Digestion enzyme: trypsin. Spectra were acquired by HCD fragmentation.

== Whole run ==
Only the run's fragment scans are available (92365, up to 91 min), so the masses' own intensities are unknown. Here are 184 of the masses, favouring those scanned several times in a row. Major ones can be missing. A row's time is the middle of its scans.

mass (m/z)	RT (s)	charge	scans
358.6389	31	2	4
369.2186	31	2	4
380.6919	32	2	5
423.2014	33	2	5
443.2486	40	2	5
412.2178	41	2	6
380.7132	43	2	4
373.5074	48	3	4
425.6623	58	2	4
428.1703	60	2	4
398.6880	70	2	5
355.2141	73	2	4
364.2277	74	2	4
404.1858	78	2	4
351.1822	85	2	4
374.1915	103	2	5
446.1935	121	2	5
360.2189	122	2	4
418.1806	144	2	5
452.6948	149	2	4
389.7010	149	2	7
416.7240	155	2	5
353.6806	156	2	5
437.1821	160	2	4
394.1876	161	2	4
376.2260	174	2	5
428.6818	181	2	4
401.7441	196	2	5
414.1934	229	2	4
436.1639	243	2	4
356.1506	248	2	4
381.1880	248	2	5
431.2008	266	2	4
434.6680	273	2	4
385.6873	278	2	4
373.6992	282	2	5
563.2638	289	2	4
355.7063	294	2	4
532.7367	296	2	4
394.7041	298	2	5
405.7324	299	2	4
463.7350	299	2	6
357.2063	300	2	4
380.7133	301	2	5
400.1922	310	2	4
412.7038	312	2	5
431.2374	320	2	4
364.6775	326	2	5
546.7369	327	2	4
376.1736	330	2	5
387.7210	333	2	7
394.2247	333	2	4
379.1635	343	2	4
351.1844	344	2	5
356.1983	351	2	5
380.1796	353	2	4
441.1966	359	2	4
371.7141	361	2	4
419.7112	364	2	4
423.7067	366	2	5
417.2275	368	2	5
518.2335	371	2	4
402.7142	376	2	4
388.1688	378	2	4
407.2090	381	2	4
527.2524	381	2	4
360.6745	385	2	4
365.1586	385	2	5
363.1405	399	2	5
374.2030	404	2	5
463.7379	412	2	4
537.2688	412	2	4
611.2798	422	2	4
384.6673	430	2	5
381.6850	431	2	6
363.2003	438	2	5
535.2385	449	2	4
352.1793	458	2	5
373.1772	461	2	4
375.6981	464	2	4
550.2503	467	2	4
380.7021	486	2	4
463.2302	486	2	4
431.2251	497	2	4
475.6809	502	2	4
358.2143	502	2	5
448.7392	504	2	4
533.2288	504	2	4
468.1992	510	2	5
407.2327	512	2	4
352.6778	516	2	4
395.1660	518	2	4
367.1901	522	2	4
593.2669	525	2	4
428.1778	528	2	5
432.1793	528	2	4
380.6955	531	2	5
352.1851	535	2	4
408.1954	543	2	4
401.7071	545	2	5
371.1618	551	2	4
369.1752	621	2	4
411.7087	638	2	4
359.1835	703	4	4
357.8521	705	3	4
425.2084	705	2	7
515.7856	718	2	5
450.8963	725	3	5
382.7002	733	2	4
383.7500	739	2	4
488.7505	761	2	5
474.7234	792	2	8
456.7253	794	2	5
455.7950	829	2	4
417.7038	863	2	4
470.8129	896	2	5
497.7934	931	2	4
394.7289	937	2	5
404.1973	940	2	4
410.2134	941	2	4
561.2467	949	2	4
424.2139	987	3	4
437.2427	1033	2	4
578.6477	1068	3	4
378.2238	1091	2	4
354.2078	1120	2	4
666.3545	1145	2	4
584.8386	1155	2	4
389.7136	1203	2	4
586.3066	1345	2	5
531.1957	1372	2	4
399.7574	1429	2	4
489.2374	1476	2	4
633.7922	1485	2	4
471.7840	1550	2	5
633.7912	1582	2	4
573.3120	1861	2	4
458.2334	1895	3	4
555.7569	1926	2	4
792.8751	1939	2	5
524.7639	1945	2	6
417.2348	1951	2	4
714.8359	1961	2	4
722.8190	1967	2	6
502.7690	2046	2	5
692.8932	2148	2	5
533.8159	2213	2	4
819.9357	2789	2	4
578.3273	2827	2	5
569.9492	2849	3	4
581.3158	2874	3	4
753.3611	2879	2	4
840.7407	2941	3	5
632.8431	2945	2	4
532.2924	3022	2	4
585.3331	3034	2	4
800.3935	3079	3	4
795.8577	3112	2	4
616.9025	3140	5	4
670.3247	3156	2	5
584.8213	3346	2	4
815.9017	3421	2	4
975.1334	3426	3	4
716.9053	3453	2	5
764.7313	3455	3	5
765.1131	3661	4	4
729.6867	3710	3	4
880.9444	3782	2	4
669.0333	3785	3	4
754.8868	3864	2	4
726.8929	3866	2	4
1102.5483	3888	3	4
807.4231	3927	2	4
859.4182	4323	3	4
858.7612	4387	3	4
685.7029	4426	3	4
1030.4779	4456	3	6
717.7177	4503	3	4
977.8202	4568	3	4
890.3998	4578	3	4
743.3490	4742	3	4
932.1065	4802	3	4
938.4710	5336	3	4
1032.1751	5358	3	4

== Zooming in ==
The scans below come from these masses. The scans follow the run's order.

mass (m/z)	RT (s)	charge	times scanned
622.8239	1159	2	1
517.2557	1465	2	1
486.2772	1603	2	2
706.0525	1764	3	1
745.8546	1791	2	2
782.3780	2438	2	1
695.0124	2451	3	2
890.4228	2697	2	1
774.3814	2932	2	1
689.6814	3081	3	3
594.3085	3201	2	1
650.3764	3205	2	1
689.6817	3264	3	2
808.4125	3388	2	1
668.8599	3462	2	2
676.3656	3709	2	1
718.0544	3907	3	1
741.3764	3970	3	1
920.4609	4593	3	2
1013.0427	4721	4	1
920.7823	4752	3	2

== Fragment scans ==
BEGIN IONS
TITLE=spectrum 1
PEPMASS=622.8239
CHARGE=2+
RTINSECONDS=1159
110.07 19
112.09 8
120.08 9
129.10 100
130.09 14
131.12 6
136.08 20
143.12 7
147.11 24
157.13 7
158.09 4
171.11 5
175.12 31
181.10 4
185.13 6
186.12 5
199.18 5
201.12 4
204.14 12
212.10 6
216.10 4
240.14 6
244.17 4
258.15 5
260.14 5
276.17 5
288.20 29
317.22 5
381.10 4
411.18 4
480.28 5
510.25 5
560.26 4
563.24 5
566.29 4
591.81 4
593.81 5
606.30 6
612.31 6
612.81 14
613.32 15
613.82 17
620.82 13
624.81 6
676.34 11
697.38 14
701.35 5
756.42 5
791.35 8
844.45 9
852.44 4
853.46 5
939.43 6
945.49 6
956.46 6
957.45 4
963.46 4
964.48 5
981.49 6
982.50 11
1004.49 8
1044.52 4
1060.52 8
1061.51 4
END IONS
What each peak is:
mz,ion
175.12,y1 +R
697.38,y7
844.45,y8 +F
945.49,y9 +T
1060.52,y10 +D
566.29,y11++ +A
185.13,b2 +IA
158.09,y1-NH3
157.13,a2
613.82,precursor-H2O++
110.07,imm H
112.09,imm R-NH3
120.08,imm F
Candidate: IADTFGSHAAVR [99%]

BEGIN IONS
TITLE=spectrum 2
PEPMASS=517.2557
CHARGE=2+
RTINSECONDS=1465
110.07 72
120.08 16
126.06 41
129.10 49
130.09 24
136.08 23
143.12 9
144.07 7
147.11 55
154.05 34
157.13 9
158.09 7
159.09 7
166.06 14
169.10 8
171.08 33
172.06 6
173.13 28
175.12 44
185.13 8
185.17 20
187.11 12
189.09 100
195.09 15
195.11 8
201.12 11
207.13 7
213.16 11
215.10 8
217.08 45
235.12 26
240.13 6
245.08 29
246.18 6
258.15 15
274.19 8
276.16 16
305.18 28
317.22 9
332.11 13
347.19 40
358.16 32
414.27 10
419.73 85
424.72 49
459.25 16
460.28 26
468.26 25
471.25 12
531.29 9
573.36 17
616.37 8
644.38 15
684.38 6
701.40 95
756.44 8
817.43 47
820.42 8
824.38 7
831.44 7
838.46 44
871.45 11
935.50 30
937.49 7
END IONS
What each peak is:
mz,ion
147.11,y1 +K
276.16,y2 +E
347.19,y3 +A
460.28,y4 +L
573.36,y5 +L
817.43,y7 +DE
217.08,b2 +SE
332.11,b3 +D
129.10,y1-H2O
130.09,y1-NH3
258.15,y2-H2O
189.09,a2
358.16,internal-DEL
471.25,internal-DELL
Candidate: SEDELLAEK [99%]

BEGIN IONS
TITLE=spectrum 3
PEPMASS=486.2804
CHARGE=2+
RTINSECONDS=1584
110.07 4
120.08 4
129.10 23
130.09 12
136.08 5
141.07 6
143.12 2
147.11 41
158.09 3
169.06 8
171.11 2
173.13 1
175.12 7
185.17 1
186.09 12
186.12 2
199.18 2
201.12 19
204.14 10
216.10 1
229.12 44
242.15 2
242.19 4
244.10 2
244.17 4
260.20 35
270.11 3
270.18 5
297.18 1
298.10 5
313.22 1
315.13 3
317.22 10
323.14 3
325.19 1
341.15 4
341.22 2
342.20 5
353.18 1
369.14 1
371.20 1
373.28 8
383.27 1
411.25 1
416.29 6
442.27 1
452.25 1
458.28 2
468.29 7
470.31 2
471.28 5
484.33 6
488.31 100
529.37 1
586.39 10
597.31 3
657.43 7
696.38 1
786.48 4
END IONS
What each peak is:
mz,ion
147.11,y1 +K
204.14,y2 +G
317.22,y3 +L
416.29,y4 +V
529.37,y5 +I
586.39,y6 +G
657.43,y7 +A
786.48,y8 +E
186.09,b2 +AN
315.13,b3 +E
129.10,y1-H2O
130.09,y1-NH3
186.12,y2-H2O
169.06,b2-NH3
298.10,b3-NH3
158.09,a2
242.15,internal-AGI
270.18,internal-GIV
341.22,internal-AGIV
371.20,internal-EAGI
383.27,internal-GIVL
Candidate: ANEAGIVLGK [99%]

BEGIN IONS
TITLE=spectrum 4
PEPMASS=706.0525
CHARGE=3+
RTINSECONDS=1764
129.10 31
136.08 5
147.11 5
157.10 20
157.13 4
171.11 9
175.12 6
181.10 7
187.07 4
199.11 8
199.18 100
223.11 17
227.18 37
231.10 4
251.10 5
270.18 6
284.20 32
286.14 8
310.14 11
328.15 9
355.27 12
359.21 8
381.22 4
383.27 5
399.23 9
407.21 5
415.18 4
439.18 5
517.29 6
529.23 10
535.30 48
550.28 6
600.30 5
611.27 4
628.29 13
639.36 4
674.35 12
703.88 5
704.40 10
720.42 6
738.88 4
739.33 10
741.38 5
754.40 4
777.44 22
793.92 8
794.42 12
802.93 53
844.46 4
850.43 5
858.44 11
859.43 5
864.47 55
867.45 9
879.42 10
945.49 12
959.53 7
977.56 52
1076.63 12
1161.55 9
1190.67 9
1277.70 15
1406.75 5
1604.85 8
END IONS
What each peak is:
mz,ion
147.11,y1 +K
381.22,y3 +PH
535.30,y5 +PG
720.42,y7 +GK
777.44,y8 +G
864.47,y9 +S
977.56,y10 +L
1076.63,y11 +V
1190.67,y12 +N
1277.70,y13 +S
639.36,y13++
1406.75,y14 +E
703.88,y14++
754.40,y15++ +T
1604.85,y16 +P
802.93,y16++
867.45,y17++ +E
945.49,y19++ +GV
227.18,b2 +II
284.20,b3 +G
383.27,b4 +V
129.10,y1-H2O
793.92,y16-H2O++
794.42,y16-NH3++
858.44,y17-H2O++
199.18,a2
355.27,a4
157.10,internal-GV
171.11,internal-IG
181.10,internal-PT-H2O
199.11,internal-PT
231.10,internal-TE
270.18,internal-IGV
286.14,internal-GVE
310.14,internal-EPT-H2O
328.15,internal-EPT
399.23,internal-IGVE
415.18,internal-PTES
529.23,internal-PTESN
628.29,internal-PTESNV
Candidate: IIGVEPTESNVLSGGKPGPHK [99%]

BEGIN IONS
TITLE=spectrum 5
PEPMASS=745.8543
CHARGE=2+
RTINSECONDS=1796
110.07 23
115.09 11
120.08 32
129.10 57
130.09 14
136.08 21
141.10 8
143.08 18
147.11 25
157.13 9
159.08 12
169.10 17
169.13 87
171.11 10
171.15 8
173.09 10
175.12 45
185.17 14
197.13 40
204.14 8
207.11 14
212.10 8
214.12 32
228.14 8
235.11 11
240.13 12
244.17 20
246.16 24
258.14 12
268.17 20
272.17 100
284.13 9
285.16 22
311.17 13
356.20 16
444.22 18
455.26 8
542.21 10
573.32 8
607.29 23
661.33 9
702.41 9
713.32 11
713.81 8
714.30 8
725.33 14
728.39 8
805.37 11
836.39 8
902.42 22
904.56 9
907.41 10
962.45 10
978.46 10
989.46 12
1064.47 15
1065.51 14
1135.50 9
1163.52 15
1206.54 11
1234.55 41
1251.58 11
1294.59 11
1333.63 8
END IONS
What each peak is:
mz,ion
175.12,y1 +R
272.17,y2 +P
1064.47,y10
1135.50,y11 +A
1206.54,y12 +A
143.08,b2 +AA
214.12,b3 +A
285.16,b4 +A
356.20,b5 +A
115.09,a2
120.08,imm F
Candidate: AAAAAAGGDDSFVDPR [65%]

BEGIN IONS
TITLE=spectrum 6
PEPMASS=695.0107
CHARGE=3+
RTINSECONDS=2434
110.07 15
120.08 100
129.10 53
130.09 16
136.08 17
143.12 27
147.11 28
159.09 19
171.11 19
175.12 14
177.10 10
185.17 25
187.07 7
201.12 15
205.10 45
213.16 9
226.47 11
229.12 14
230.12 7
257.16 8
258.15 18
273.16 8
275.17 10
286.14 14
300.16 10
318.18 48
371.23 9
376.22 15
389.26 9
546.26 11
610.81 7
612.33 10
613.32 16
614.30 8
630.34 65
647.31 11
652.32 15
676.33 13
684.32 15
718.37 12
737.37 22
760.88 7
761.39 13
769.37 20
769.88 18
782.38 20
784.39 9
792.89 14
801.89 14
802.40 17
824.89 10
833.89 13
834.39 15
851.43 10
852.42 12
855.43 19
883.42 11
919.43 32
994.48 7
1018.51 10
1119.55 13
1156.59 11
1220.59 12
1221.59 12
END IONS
What each peak is:
mz,ion
147.11,y1 +K
275.17,y2 +Q
376.22,y3 +T
782.38,y7
919.43,y8 +H
1018.51,y9 +V
1119.55,y10 +T
1220.59,y11 +T
610.81,y11++
684.32,y12++ +M[+15.9949]
769.37,y14++ +GL
833.89,y15++ +E
883.42,y16++ +V
205.10,b2 +FG
318.18,b3 +I
129.10,y1-H2O
130.09,y1-NH3
257.16,y2-H2O
258.15,y2-NH3
718.37,y7-CH4SO
855.43,y8-CH4SO
652.32,y12-CH4SO++
737.37,y14-CH4SO++
801.89,y15-CH4SO++
824.89,y15-H2O++
851.43,y16-CH4SO++
177.10,a2
143.12,internal-GI-CO
171.11,internal-GI
185.17,internal-IV-CO
187.07,internal-EG
201.12,internal-TV
213.16,internal-IV
229.12,internal-VE
230.12,internal-TQ
286.14,internal-VEG
300.16,internal-EGL
110.07,imm H
120.08,imm F
802.40,y15-CH4SO++ M+1
834.39,y15++ M+1
1221.59,y11 M+1
Candidate: FGIVEGLM[+15.9949]TTVHSM[+15.9949]TATQK [99%]

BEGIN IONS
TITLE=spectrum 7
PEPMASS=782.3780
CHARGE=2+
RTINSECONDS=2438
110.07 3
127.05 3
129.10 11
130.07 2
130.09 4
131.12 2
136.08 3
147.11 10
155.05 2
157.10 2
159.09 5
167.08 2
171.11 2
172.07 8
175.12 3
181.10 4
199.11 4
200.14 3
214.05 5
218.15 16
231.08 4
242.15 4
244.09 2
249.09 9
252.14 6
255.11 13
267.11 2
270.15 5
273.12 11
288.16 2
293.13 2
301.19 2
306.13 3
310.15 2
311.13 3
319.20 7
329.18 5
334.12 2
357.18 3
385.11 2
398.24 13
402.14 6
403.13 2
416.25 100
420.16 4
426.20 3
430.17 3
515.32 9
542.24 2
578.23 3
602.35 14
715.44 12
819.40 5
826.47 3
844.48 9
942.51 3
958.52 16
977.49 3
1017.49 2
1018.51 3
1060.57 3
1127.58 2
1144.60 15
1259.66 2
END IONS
What each peak is:
mz,ion
147.11,y1 +K
218.15,y2 +A
319.20,y3 +T
416.25,y4 +P
515.32,y5 +V
602.35,y6 +S
715.44,y7 +L
844.48,y8 +E
958.52,y9 +N
1144.60,y10 +W
172.07,b2 +GN
273.12,b3 +T
420.16,b4 +M[+15.9949]
129.10,y1-H2O
130.09,y1-NH3
200.14,y2-H2O
301.19,y3-H2O
398.24,y4-H2O
826.47,y8-H2O
1127.58,y10-NH3
155.05,b2-NH3
255.11,b3-H2O
402.14,b4-H2O
403.13,b4-NH3
542.24,b5-CH4SO
171.11,internal-PT-CO
181.10,internal-PT-H2O
199.11,internal-PT
231.08,internal-TM[+15.9949]-H2O
244.09,internal-NE
249.09,internal-TM[+15.9949]
252.14,internal-PTA-H2O
270.15,internal-PTA
306.13,internal-M[+15.9949]W-CO
334.12,internal-M[+15.9949]W
357.18,internal-NEL
430.17,internal-WNE
159.09,imm W
Candidate: GNTM[+15.9949]WNELSVPTAK [99%]

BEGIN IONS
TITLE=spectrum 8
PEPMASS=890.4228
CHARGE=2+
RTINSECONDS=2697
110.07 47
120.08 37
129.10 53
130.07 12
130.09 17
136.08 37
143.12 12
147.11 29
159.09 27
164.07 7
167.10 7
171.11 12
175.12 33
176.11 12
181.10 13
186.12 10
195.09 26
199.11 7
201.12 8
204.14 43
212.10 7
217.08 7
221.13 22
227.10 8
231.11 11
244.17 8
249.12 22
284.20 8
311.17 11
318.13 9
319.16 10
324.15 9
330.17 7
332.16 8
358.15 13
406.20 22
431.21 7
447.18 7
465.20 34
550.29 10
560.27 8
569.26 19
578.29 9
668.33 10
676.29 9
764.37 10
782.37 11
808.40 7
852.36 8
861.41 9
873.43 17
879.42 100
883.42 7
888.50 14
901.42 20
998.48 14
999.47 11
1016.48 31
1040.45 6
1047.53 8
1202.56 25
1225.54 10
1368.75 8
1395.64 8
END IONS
What each peak is: none
Candidate: no peptide assigned

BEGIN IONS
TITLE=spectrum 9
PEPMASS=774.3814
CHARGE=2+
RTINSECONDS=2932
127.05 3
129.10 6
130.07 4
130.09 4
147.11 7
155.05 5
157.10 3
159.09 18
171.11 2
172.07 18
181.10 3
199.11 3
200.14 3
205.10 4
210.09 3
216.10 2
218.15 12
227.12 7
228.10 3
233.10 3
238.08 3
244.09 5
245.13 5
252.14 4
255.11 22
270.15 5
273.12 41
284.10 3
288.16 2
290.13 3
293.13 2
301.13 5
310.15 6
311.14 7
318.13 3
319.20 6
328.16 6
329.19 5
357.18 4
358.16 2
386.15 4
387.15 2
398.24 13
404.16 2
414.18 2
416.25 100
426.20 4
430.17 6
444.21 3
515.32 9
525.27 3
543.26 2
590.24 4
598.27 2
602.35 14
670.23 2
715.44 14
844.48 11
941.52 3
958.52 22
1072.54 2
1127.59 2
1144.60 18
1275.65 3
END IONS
Against scan 7, this peptide measures about 15.99 Da lighter. The peaks in common include scan 7's y3, y4, y5, y6, y7, y8, y9 and y10. Moved by the same mass: scan 7's b4 to 404.16.
What each peak is:
mz,ion
147.11,y1 +K
218.15,y2 +A
319.20,y3 +T
416.25,y4 +P
515.32,y5 +V
602.35,y6 +S
715.44,y7 +L
844.48,y8 +E
958.52,y9 +N
1144.60,y10 +W
1275.65,y11 +M
172.07,b2 +GN
273.12,b3 +T
404.16,b4 +M
590.24,b5 +W
129.10,y1-H2O
130.09,y1-NH3
200.14,y2-H2O
398.24,y4-H2O
1127.59,y10-NH3
155.05,b2-NH3
255.11,b3-H2O
386.15,b4-H2O
245.13,a3
171.11,internal-PT-CO
181.10,internal-PT-H2O
199.11,internal-PT
205.10,internal-TM-CO
216.10,internal-NT
233.10,internal-TM
244.09,internal-NE
252.14,internal-PTA-H2O
270.15,internal-PTA
290.13,internal-MW-CO
301.13,internal-WN
318.13,internal-MW
357.18,internal-NEL
430.17,internal-WNE
444.21,internal-NELS
543.26,internal-WNEL
159.09,imm W
Candidate: GNTMWNELSVPTAK [99%]

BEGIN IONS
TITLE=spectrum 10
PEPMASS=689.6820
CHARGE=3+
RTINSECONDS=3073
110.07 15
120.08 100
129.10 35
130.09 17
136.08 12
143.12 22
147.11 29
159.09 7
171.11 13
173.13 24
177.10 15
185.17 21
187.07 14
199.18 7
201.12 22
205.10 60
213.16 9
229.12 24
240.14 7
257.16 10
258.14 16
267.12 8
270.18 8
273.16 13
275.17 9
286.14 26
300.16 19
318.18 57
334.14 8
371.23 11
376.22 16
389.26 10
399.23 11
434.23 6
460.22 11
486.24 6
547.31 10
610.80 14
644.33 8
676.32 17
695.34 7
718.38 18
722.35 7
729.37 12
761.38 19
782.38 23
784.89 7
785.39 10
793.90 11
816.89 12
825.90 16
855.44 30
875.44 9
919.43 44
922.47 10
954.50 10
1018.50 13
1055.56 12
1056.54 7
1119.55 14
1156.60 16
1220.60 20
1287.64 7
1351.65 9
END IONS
Compared with scan 6, the neutral mass is about 15.99 Da lighter. Shared peaks include that scan's y2, y3, y7, y8, y9, y10, y11 and y11++. Moved by the same mass, divided by the ion's charge: scan 6's y12++ to 676.32, y14++ to 761.38, y15++ to 825.90, y16++ to 875.44.
What each peak is:
mz,ion
147.11,y1 +K
275.17,y2 +Q
376.22,y3 +T
695.34,y6 +M[+15.9949]TA
782.38,y7 +S
919.43,y8 +H
460.22,y8++
1018.50,y9 +V
1119.55,y10 +T
1220.60,y11 +T
610.80,y11++
1351.65,y12 +M
676.32,y12++
761.38,y14++ +GL
825.90,y15++ +E
875.44,y16++ +V
205.10,b2 +FG
318.18,b3 +I
129.10,y1-H2O
130.09,y1-NH3
257.16,y2-H2O
258.14,y2-NH3
718.38,y7-CH4SO
855.44,y8-CH4SO
954.50,y9-CH4SO
1055.56,y10-CH4SO
1156.60,y11-CH4SO
1287.64,y12-CH4SO
644.33,y12-CH4SO++
729.37,y14-CH4SO++
793.90,y15-CH4SO++
816.89,y15-H2O++
177.10,a2
143.12,internal-GI-CO
171.11,internal-GI
173.13,internal-TV-CO
185.17,internal-IV-CO
187.07,internal-EG
201.12,internal-TV
213.16,internal-IV
229.12,internal-VE
270.18,internal-GIV
286.14,internal-VEG
300.16,internal-EGL
399.23,internal-GIVE
110.07,imm H
120.08,imm F
Candidate: FGIVEGLMTTVHSM[+15.9949]TATQK [99%]

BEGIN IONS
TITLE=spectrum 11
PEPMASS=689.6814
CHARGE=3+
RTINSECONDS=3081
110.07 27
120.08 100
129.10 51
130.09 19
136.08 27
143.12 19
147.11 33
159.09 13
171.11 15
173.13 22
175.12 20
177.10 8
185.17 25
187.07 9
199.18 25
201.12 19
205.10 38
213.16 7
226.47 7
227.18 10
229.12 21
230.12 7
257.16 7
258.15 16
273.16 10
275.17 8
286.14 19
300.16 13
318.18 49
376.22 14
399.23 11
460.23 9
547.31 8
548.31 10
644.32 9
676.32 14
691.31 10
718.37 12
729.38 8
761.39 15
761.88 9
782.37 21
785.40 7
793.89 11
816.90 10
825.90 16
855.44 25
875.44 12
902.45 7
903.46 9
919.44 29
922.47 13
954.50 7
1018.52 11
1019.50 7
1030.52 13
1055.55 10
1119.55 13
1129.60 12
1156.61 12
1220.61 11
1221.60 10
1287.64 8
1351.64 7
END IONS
Same precursor as scan 10 and at about the same time. Recurring here: that scan's y9, y10, y11, y12, y12++, y14++, y15++ and y16++.
What each peak is:
mz,ion
147.11,y1 +K
275.17,y2 +Q
376.22,y3 +T
548.31,y5 +TA
782.37,y7 +SM[+15.9949]
919.44,y8 +H
460.23,y8++
1018.52,y9 +V
1119.55,y10 +T
1220.61,y11 +T
1351.64,y12 +M
676.32,y12++
761.39,y14++ +GL
825.90,y15++ +E
875.44,y16++ +V
205.10,b2 +FG
318.18,b3 +I
129.10,y1-H2O
130.09,y1-NH3
257.16,y2-H2O
258.15,y2-NH3
855.44,y8-CH4SO
1156.61,y11-CH4SO
1287.64,y12-CH4SO
644.32,y12-CH4SO++
729.38,y14-CH4SO++
816.90,y15-H2O++
177.10,a2
143.12,internal-GI-CO
171.11,internal-GI
173.13,internal-TV-CO
185.17,internal-IV-CO
187.07,internal-EG
201.12,internal-TV
213.16,internal-IV
229.12,internal-VE
230.12,internal-TQ
286.14,internal-VEG
300.16,internal-EGL
399.23,internal-GIVE
110.07,imm H
120.08,imm F
Candidate: FGIVEGLMTTVHSM[+15.9949]TATQK [99%]

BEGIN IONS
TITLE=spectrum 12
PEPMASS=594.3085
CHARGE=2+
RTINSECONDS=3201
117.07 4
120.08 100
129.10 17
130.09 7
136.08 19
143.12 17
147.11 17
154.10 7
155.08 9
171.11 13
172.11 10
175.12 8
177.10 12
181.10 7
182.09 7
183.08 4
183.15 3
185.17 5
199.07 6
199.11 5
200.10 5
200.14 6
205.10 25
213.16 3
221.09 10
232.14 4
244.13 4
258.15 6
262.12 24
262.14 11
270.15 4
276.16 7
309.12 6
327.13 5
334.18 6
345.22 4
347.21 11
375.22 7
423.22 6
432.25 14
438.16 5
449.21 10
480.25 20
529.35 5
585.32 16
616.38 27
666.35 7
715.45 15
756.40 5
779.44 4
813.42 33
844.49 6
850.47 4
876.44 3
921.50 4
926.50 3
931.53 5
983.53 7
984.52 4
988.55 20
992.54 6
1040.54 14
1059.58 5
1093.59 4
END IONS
What each peak is:
mz,ion
147.11,y1 +K
276.16,y2 +E
423.22,y3 +F
480.25,y4 +G
756.40,y6 +YL
813.42,y7 +G
926.50,y8 +I
983.53,y9 +G
1040.54,y10 +G
205.10,b2 +FG
262.12,b3 +G
129.10,y1-H2O
130.09,y1-NH3
258.15,y2-H2O
177.10,a2
143.12,internal-GI-CO
171.11,internal-GI
221.09,internal-GY
120.08,imm F
136.08,imm Y
Candidate: FGGIGYLGFEK [99%]

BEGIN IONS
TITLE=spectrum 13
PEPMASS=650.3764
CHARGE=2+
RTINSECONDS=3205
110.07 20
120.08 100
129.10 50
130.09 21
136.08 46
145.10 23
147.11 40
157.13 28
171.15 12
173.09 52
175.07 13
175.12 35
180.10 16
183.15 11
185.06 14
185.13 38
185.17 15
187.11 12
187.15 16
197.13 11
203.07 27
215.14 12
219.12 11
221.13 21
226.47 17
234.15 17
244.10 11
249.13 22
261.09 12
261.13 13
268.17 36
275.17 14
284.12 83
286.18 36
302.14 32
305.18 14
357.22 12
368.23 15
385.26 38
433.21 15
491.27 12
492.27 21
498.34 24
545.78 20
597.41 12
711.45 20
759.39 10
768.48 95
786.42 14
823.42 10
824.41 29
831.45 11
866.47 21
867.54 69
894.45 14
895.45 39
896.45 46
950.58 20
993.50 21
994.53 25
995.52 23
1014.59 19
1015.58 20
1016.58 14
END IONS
What each peak is:
mz,ion
175.12,y1 +R
385.26,y3 +PL
498.34,y4 +L
597.41,y5 +V
711.45,y6 +N
768.48,y7 +G
867.54,y8 +V
1014.59,y9 +M[+15.9949]
173.09,b2 +AT
286.18,b3 +L
433.21,b4 +M[+15.9949]
368.23,y3-NH3
950.58,y9-CH4SO
268.17,b3-H2O
995.52,b10-NH3
145.10,a2
1015.58,y9 M+1
Candidate: ATLM[+15.9949]VGNVLPLR [99%]

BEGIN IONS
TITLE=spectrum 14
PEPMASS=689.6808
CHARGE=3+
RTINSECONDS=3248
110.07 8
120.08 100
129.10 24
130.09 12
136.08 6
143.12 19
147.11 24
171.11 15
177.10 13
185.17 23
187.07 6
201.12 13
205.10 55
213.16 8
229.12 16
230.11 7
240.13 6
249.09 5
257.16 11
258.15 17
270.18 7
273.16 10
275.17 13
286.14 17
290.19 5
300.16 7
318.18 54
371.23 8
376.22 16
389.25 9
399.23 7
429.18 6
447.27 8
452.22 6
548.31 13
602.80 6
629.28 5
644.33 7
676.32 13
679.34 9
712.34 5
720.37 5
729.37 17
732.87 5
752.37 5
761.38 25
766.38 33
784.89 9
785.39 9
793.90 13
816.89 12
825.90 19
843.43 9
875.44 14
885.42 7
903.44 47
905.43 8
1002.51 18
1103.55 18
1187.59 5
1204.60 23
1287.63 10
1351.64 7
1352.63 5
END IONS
Same precursor as scan 11, but 3 min later. A modification may sit on another residue here, which would move the fragments between the two sites. The peaks in common include that scan's y2, y3, y5, y12, y12++, y14++, y15++ and y16++.
What each peak is:
mz,ion
147.11,y1 +K
275.17,y2 +Q
376.22,y3 +T
548.31,y5 +TA
679.34,y6 +M
766.38,y7 +S
903.44,y8 +H
452.22,y8++
1002.51,y9 +V
1103.55,y10 +T
1204.60,y11 +T
602.80,y11++
1351.64,y12 +M[+15.9949]
676.32,y12++
732.87,y13++ +L
761.38,y14++ +G
825.90,y15++ +E
875.44,y16++ +V
205.10,b2 +FG
318.18,b3 +I
129.10,y1-H2O
130.09,y1-NH3
257.16,y2-H2O
258.15,y2-NH3
885.42,y8-H2O
1187.59,y11-NH3
1287.63,y12-CH4SO
644.33,y12-CH4SO++
729.37,y14-CH4SO++
752.37,y14-H2O++
793.90,y15-CH4SO++
816.89,y15-H2O++
843.43,y16-CH4SO++
177.10,a2
290.19,a3
143.12,internal-GI-CO
171.11,internal-GI
185.17,internal-IV-CO
187.07,internal-EG
201.12,internal-TV
213.16,internal-IV
229.12,internal-VE
230.11,internal-TQ
249.09,internal-M[+15.9949]T
270.18,internal-GIV
286.14,internal-VEG
300.16,internal-EGL
399.23,internal-GIVE
110.07,imm H
120.08,imm F
Candidate: FGIVEGLM[+15.9949]TTVHSMTATQK [99%]

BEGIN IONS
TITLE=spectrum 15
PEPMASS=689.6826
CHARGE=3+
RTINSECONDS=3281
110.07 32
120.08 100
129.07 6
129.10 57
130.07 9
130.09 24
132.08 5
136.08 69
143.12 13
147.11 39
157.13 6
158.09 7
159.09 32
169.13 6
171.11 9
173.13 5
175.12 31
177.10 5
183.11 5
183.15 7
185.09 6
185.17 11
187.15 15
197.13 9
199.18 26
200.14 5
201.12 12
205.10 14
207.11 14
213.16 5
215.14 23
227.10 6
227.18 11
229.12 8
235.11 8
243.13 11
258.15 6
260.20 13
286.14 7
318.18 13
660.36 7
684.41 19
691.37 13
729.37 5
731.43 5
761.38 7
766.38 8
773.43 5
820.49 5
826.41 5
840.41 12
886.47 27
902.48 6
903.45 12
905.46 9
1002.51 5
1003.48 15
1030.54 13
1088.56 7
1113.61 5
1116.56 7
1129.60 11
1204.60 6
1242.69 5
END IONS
The same precursor as scan 10, but 3 min later. A modification may sit on another residue here, which would move the fragments between the two sites. The peaks in common include that scan's b2, b3, y1 and y14++.
What each peak is:
mz,ion
147.11,y1 +K
766.38,y7
903.45,y8 +H
1002.51,y9 +V
1204.60,y11 +TT
761.38,y14++ +GLM[+15.9949]
205.10,b2 +FG
318.18,b3 +I
129.10,y1-H2O
130.09,y1-NH3
258.15,y2-NH3
177.10,a2
286.14,internal-VEG
110.07,imm H
120.08,imm F
Candidate: FGIVEGLM[+15.9949]TTVHSMTATQK [90%]

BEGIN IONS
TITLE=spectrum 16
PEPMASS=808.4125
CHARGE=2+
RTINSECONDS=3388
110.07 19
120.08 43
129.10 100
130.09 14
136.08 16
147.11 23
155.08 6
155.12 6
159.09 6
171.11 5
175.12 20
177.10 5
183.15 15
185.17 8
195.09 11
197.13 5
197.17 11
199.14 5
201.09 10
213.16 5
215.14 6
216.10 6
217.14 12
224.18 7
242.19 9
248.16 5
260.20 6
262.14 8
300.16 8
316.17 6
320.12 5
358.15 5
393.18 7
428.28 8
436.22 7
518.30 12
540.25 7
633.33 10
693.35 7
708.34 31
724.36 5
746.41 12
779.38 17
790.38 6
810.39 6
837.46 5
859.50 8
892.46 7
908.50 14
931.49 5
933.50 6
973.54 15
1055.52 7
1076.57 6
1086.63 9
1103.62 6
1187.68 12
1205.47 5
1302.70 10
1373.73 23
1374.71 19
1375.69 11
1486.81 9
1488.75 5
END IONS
What each peak is:
mz,ion
147.11,y1 +K
262.14,y2 +D
393.18,y3 +M
540.25,y4 +F
708.34,y6 +PA
779.38,y7 +A
892.46,y8 +I
1055.52,y9 +Y
242.19,b2 +KL
724.36,b6
837.46,b7 +I
908.50,b8 +A
1076.57,b10 +PA
129.10,y1-H2O
130.09,y1-NH3
224.18,b2-H2O
316.17,internal-PAF
320.12,internal-DGF
120.08,imm F
136.08,imm Y
Candidate: KLDGFYIAPAFMDK [99%]

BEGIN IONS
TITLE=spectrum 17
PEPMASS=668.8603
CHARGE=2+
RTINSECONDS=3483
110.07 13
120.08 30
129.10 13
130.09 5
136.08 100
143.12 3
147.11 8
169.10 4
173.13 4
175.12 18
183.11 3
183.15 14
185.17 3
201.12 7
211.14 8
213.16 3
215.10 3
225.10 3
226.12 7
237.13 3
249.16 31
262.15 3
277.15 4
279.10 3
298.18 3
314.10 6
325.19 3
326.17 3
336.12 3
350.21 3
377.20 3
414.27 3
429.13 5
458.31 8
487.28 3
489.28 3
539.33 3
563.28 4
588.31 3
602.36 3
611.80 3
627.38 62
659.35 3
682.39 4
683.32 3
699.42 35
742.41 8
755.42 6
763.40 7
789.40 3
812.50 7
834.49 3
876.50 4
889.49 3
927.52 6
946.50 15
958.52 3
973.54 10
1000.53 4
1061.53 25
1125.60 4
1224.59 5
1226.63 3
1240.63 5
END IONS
What each peak is:
mz,ion
147.11,y1 +K
377.20,y3 +TE
563.28,y4 +W
763.40,y6 +SL
973.54,y8 +PI
487.28,y8++
201.12,b2 +IS
129.10,y1-H2O
130.09,y1-NH3
183.11,b2-H2O
173.13,a2
298.18,internal-PIS
136.08,imm Y
Candidate: ISYPISLWTEK [95%]

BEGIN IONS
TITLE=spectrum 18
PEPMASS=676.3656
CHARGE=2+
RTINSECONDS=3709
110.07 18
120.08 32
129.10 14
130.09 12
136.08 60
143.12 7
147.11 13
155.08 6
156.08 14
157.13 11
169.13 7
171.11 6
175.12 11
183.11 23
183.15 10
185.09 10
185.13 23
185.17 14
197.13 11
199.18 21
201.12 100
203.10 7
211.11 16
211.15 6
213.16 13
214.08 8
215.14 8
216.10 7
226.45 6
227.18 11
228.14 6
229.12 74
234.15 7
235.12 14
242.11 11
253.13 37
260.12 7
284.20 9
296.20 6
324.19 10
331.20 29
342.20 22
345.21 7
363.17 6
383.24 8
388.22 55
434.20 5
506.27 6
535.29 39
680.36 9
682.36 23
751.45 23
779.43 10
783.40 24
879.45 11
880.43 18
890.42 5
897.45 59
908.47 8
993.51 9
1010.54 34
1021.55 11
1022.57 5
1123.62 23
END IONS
What each peak is:
mz,ion
147.11,y1 +K
234.15,y2 +S
331.20,y3 +P
388.22,y4 +G
535.29,y5 +F
682.36,y6 +F
783.40,y7 +T
897.45,y8 +N
1010.54,y9 +L
1123.62,y10 +L
229.12,b2 +EV
342.20,b3 +L
1021.55,b9
129.10,y1-H2O
130.09,y1-NH3
879.45,y8-H2O
880.43,y8-NH3
993.51,y9-NH3
211.11,b2-H2O
324.19,b3-H2O
201.12,a2
155.08,internal-GP
185.09,internal-PS
185.17,internal-VL-CO
199.18,internal-LL-CO
213.16,internal-VL
216.10,internal-NT
227.18,internal-LL
228.14,internal-LN
242.11,internal-GPS
363.17,internal-NTF
120.08,imm F
Candidate: EVLLNTFFGPSK [99%]

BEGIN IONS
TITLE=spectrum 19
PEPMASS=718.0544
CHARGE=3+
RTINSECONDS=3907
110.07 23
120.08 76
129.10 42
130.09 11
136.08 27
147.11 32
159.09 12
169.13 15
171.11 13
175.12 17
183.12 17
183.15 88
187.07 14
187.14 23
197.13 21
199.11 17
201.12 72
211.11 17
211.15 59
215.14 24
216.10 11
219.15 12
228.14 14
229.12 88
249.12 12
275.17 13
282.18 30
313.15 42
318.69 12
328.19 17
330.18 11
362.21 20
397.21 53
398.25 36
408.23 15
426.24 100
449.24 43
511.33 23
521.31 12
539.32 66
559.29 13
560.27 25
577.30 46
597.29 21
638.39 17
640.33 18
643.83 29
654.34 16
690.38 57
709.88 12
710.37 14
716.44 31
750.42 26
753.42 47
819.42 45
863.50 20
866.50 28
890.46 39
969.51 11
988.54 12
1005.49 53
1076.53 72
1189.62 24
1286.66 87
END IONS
What each peak is:
mz,ion
147.11,y1 +K
275.17,y3 +GA
362.21,y4 +S
449.24,y5 +S
577.30,y6 +Q
690.38,y7 +I
819.42,y8 +E
890.46,y9 +A
1005.49,y10 +D
1076.53,y11 +A
1189.62,y12 +L
1286.66,y13 +P
643.83,y13++
229.12,b2 +EV
328.19,b3 +V
640.33,b7
753.42,b8 +I
866.50,b9 +I
129.10,y1-H2O
130.09,y1-NH3
559.29,y6-H2O
560.27,y6-NH3
211.11,b2-H2O
201.12,a2
169.13,internal-VP-CO
171.11,internal-GI
183.15,internal-IP-CO
187.07,internal-AD
197.13,internal-VP
199.11,internal-PT
211.15,internal-IP
216.10,internal-QS
228.14,internal-GGI
282.18,internal-PLA
313.15,internal-PTGG
397.21,internal-PLAD
426.24,internal-PTGGI
539.32,internal-PTGGII
597.29,internal-PLADAE
Candidate: EVVPTGGIIPLADAEIQSSGAK [99%]

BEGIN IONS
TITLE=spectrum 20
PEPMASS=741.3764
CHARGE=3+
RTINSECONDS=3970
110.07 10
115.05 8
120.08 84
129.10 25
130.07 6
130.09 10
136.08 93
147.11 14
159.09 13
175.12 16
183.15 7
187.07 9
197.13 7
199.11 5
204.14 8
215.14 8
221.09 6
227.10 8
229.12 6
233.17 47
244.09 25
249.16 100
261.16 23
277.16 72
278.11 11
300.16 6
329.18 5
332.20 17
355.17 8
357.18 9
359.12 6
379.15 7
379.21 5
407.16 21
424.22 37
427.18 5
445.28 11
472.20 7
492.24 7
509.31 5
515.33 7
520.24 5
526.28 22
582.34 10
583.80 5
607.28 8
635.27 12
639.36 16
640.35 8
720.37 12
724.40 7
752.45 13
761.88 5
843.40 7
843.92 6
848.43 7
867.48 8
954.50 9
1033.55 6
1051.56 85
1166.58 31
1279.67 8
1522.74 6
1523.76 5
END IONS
What each peak is:
mz,ion
147.11,y1 +K
204.14,y2 +G
332.20,y4 +GA
445.28,y5 +L
582.34,y6 +H
639.36,y7 +G
752.45,y8 +L
867.48,y9 +D
954.50,y10 +S
1051.56,y11 +P
526.28,y11++
1166.58,y12 +D
583.80,y12++
1279.67,y13 +I
1522.74,y16 +GGE
761.88,y16++
843.40,y17++ +Y
277.16,b2 +YI
424.22,b3 +F
129.10,y1-H2O
130.09,y1-NH3
1033.55,y11-H2O
249.16,a2
115.05,internal-GG
187.07,internal-GE
221.09,internal-YG
229.12,internal-ID
233.17,internal-IF-CO
244.09,internal-GGE
261.16,internal-IF
278.11,internal-YGG
300.16,internal-GEI
357.18,internal-GGEI
407.16,internal-YGGE
607.28,internal-PSDLGH
110.07,imm H
120.08,imm F
136.08,imm Y
Candidate: YIFIYGGEIDPSDLGHLGAGK [99%]

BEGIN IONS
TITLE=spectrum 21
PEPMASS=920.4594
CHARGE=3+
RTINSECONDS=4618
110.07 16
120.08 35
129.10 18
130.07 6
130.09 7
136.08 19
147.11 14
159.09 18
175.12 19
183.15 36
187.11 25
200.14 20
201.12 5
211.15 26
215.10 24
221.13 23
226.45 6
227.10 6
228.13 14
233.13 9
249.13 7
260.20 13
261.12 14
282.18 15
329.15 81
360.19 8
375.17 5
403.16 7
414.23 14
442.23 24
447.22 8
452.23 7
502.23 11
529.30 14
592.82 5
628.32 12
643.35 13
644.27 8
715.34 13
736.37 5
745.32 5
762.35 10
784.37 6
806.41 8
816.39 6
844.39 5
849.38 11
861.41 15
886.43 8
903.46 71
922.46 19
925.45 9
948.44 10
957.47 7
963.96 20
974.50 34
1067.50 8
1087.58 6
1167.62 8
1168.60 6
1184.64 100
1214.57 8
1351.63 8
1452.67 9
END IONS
What each peak is:
mz,ion
147.11,y1 +K
260.20,y2 +L
529.30,y5 +GPD
643.35,y6 +N
806.41,y7 +Y
903.46,y8 +P
452.23,y8++
974.50,y9 +A
1087.58,y10 +I
1184.64,y11 +P
592.82,y11++
215.10,b2 +DV
329.15,b3 +N
442.23,b4 +I
628.32,b5 +W
715.34,b6 +S
129.10,y1-H2O
130.09,y1-NH3
886.43,y8-NH3
957.47,y9-NH3
1167.62,y11-NH3
187.11,a2
414.23,a4
183.15,internal-PI-CO
200.14,internal-NI-CO
211.15,internal-PI
228.13,internal-NI
233.13,internal-PY-CO
261.12,internal-PY
282.18,internal-PIA
360.19,internal-PYV
375.17,internal-PYN
403.16,internal-SSNN
447.22,internal-SPYV
644.27,internal-PYNGPD
136.08,imm Y
159.09,imm W
Candidate: DVNIWSPYVSSNNVPIAPYNGPDLK [99%]

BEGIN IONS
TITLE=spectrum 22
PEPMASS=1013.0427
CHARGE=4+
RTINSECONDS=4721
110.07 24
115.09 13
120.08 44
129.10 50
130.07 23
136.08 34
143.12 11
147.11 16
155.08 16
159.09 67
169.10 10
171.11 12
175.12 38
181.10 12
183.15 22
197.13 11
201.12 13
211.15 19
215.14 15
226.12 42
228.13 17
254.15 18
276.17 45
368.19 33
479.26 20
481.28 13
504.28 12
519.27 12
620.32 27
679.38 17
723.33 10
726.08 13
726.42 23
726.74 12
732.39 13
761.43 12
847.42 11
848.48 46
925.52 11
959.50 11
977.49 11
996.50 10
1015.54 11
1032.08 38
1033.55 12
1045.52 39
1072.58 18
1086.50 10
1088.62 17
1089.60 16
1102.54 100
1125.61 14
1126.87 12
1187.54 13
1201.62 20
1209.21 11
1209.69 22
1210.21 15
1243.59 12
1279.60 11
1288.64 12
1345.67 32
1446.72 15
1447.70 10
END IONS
What each peak is:
mz,ion
175.12,y1 +R
276.17,y2 +T
504.28,y4 +ID
732.39,y6 +LD
847.42,y7 +D
1045.52,y9 +PT
1102.54,y10 +G
1201.62,y11 +V
1288.64,y12 +S
1345.67,y13 +G
1446.72,y14 +T
155.08,b2 +GP
519.27,b5 +NHL
620.32,b6 +T
959.50,b9 +PEI
1072.58,b10 +L
848.48,b16++
925.52,b18++ +PG
1032.08,b20++ +VN
1088.62,b21++ +I
726.08,b21+++
169.10,internal-AP
197.13,internal-LT-H2O
215.14,internal-LT
226.12,internal-APG
228.13,internal-NI
254.15,internal-PGV
368.19,internal-PGVN
481.28,internal-PGVNI
110.07,imm H
159.09,imm W
Candidate: GPNHLTPEILKPDVIAPGVNILAGWTGSVGPTDLDIDTR [98%]

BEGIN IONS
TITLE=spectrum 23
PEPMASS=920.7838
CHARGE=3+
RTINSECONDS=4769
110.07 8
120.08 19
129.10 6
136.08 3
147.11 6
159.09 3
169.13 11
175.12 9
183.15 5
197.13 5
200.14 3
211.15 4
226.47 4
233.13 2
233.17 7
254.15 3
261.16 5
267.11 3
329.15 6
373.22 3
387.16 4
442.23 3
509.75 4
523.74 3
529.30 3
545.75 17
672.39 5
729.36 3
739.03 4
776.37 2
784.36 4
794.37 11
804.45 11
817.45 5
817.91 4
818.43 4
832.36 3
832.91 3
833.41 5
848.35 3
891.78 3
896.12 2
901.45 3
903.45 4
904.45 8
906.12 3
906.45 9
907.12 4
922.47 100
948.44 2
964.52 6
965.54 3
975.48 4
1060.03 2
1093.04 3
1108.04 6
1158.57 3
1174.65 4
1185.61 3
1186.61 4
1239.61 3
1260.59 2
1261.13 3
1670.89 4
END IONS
Compared with scan 21, this peptide measures about 0.97 Da heavier. The peaks in common include scan 21's b3, b4, y1 and y5. Moved by the same mass: scan 21's y8 to 904.45, y11 to 1185.61.
What each peak is:
mz,ion
147.11,y1 +K
529.30,y5
904.45,y8 +PYN[+0.9840]
1185.61,y11 +PIA
329.15,b3 +DVN
442.23,b4 +I
129.10,y1-H2O
136.08,imm Y
159.09,imm W
Candidate: DVNIWSPYVSSNNVPIAPYN[+0.9840]GPDLK [65%]

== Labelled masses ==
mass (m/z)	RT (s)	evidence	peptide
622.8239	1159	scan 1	IADTFGSHAAVR
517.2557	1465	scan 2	SEDELLAEK
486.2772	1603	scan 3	ANEAGIVLGK
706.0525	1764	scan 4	IIGVEPTESNVLSGGKPGPHK
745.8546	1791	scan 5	AAAAAAGGDDSFVDPR (uncertain)
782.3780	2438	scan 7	GNTM[+15.9949]WNELSVPTAK
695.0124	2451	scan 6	FGIVEGLM[+15.9949]TTVHSM[+15.9949]TATQK
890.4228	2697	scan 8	unknown
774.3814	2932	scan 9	GNTMWNELSVPTAK
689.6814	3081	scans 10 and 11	FGIVEGLMTTVHSM[+15.9949]TATQK
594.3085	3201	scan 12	FGGIGYLGFEK
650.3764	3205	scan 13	ATLM[+15.9949]VGNVLPLR
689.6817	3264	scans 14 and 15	FGIVEGLM[+15.9949]TTVHSMTATQK
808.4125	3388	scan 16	KLDGFYIAPAFMDK
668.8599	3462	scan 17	ISYPISLWTEK
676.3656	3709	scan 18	EVLLNTFFGPSK
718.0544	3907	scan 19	EVVPTGGIIPLADAEIQSSGAK
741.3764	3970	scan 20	YIFIYGGEIDPSDLGHLGAGK
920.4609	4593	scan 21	DVNIWSPYVSSNNVPIAPYNGPDLK
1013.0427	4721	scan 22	GPNHLTPEILKPDVIAPGVNILAGWTGSVGPTDLDIDTR
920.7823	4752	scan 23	DVNIWSPYVSSNNVPIAPYN[+0.9840]GPDLK (uncertain)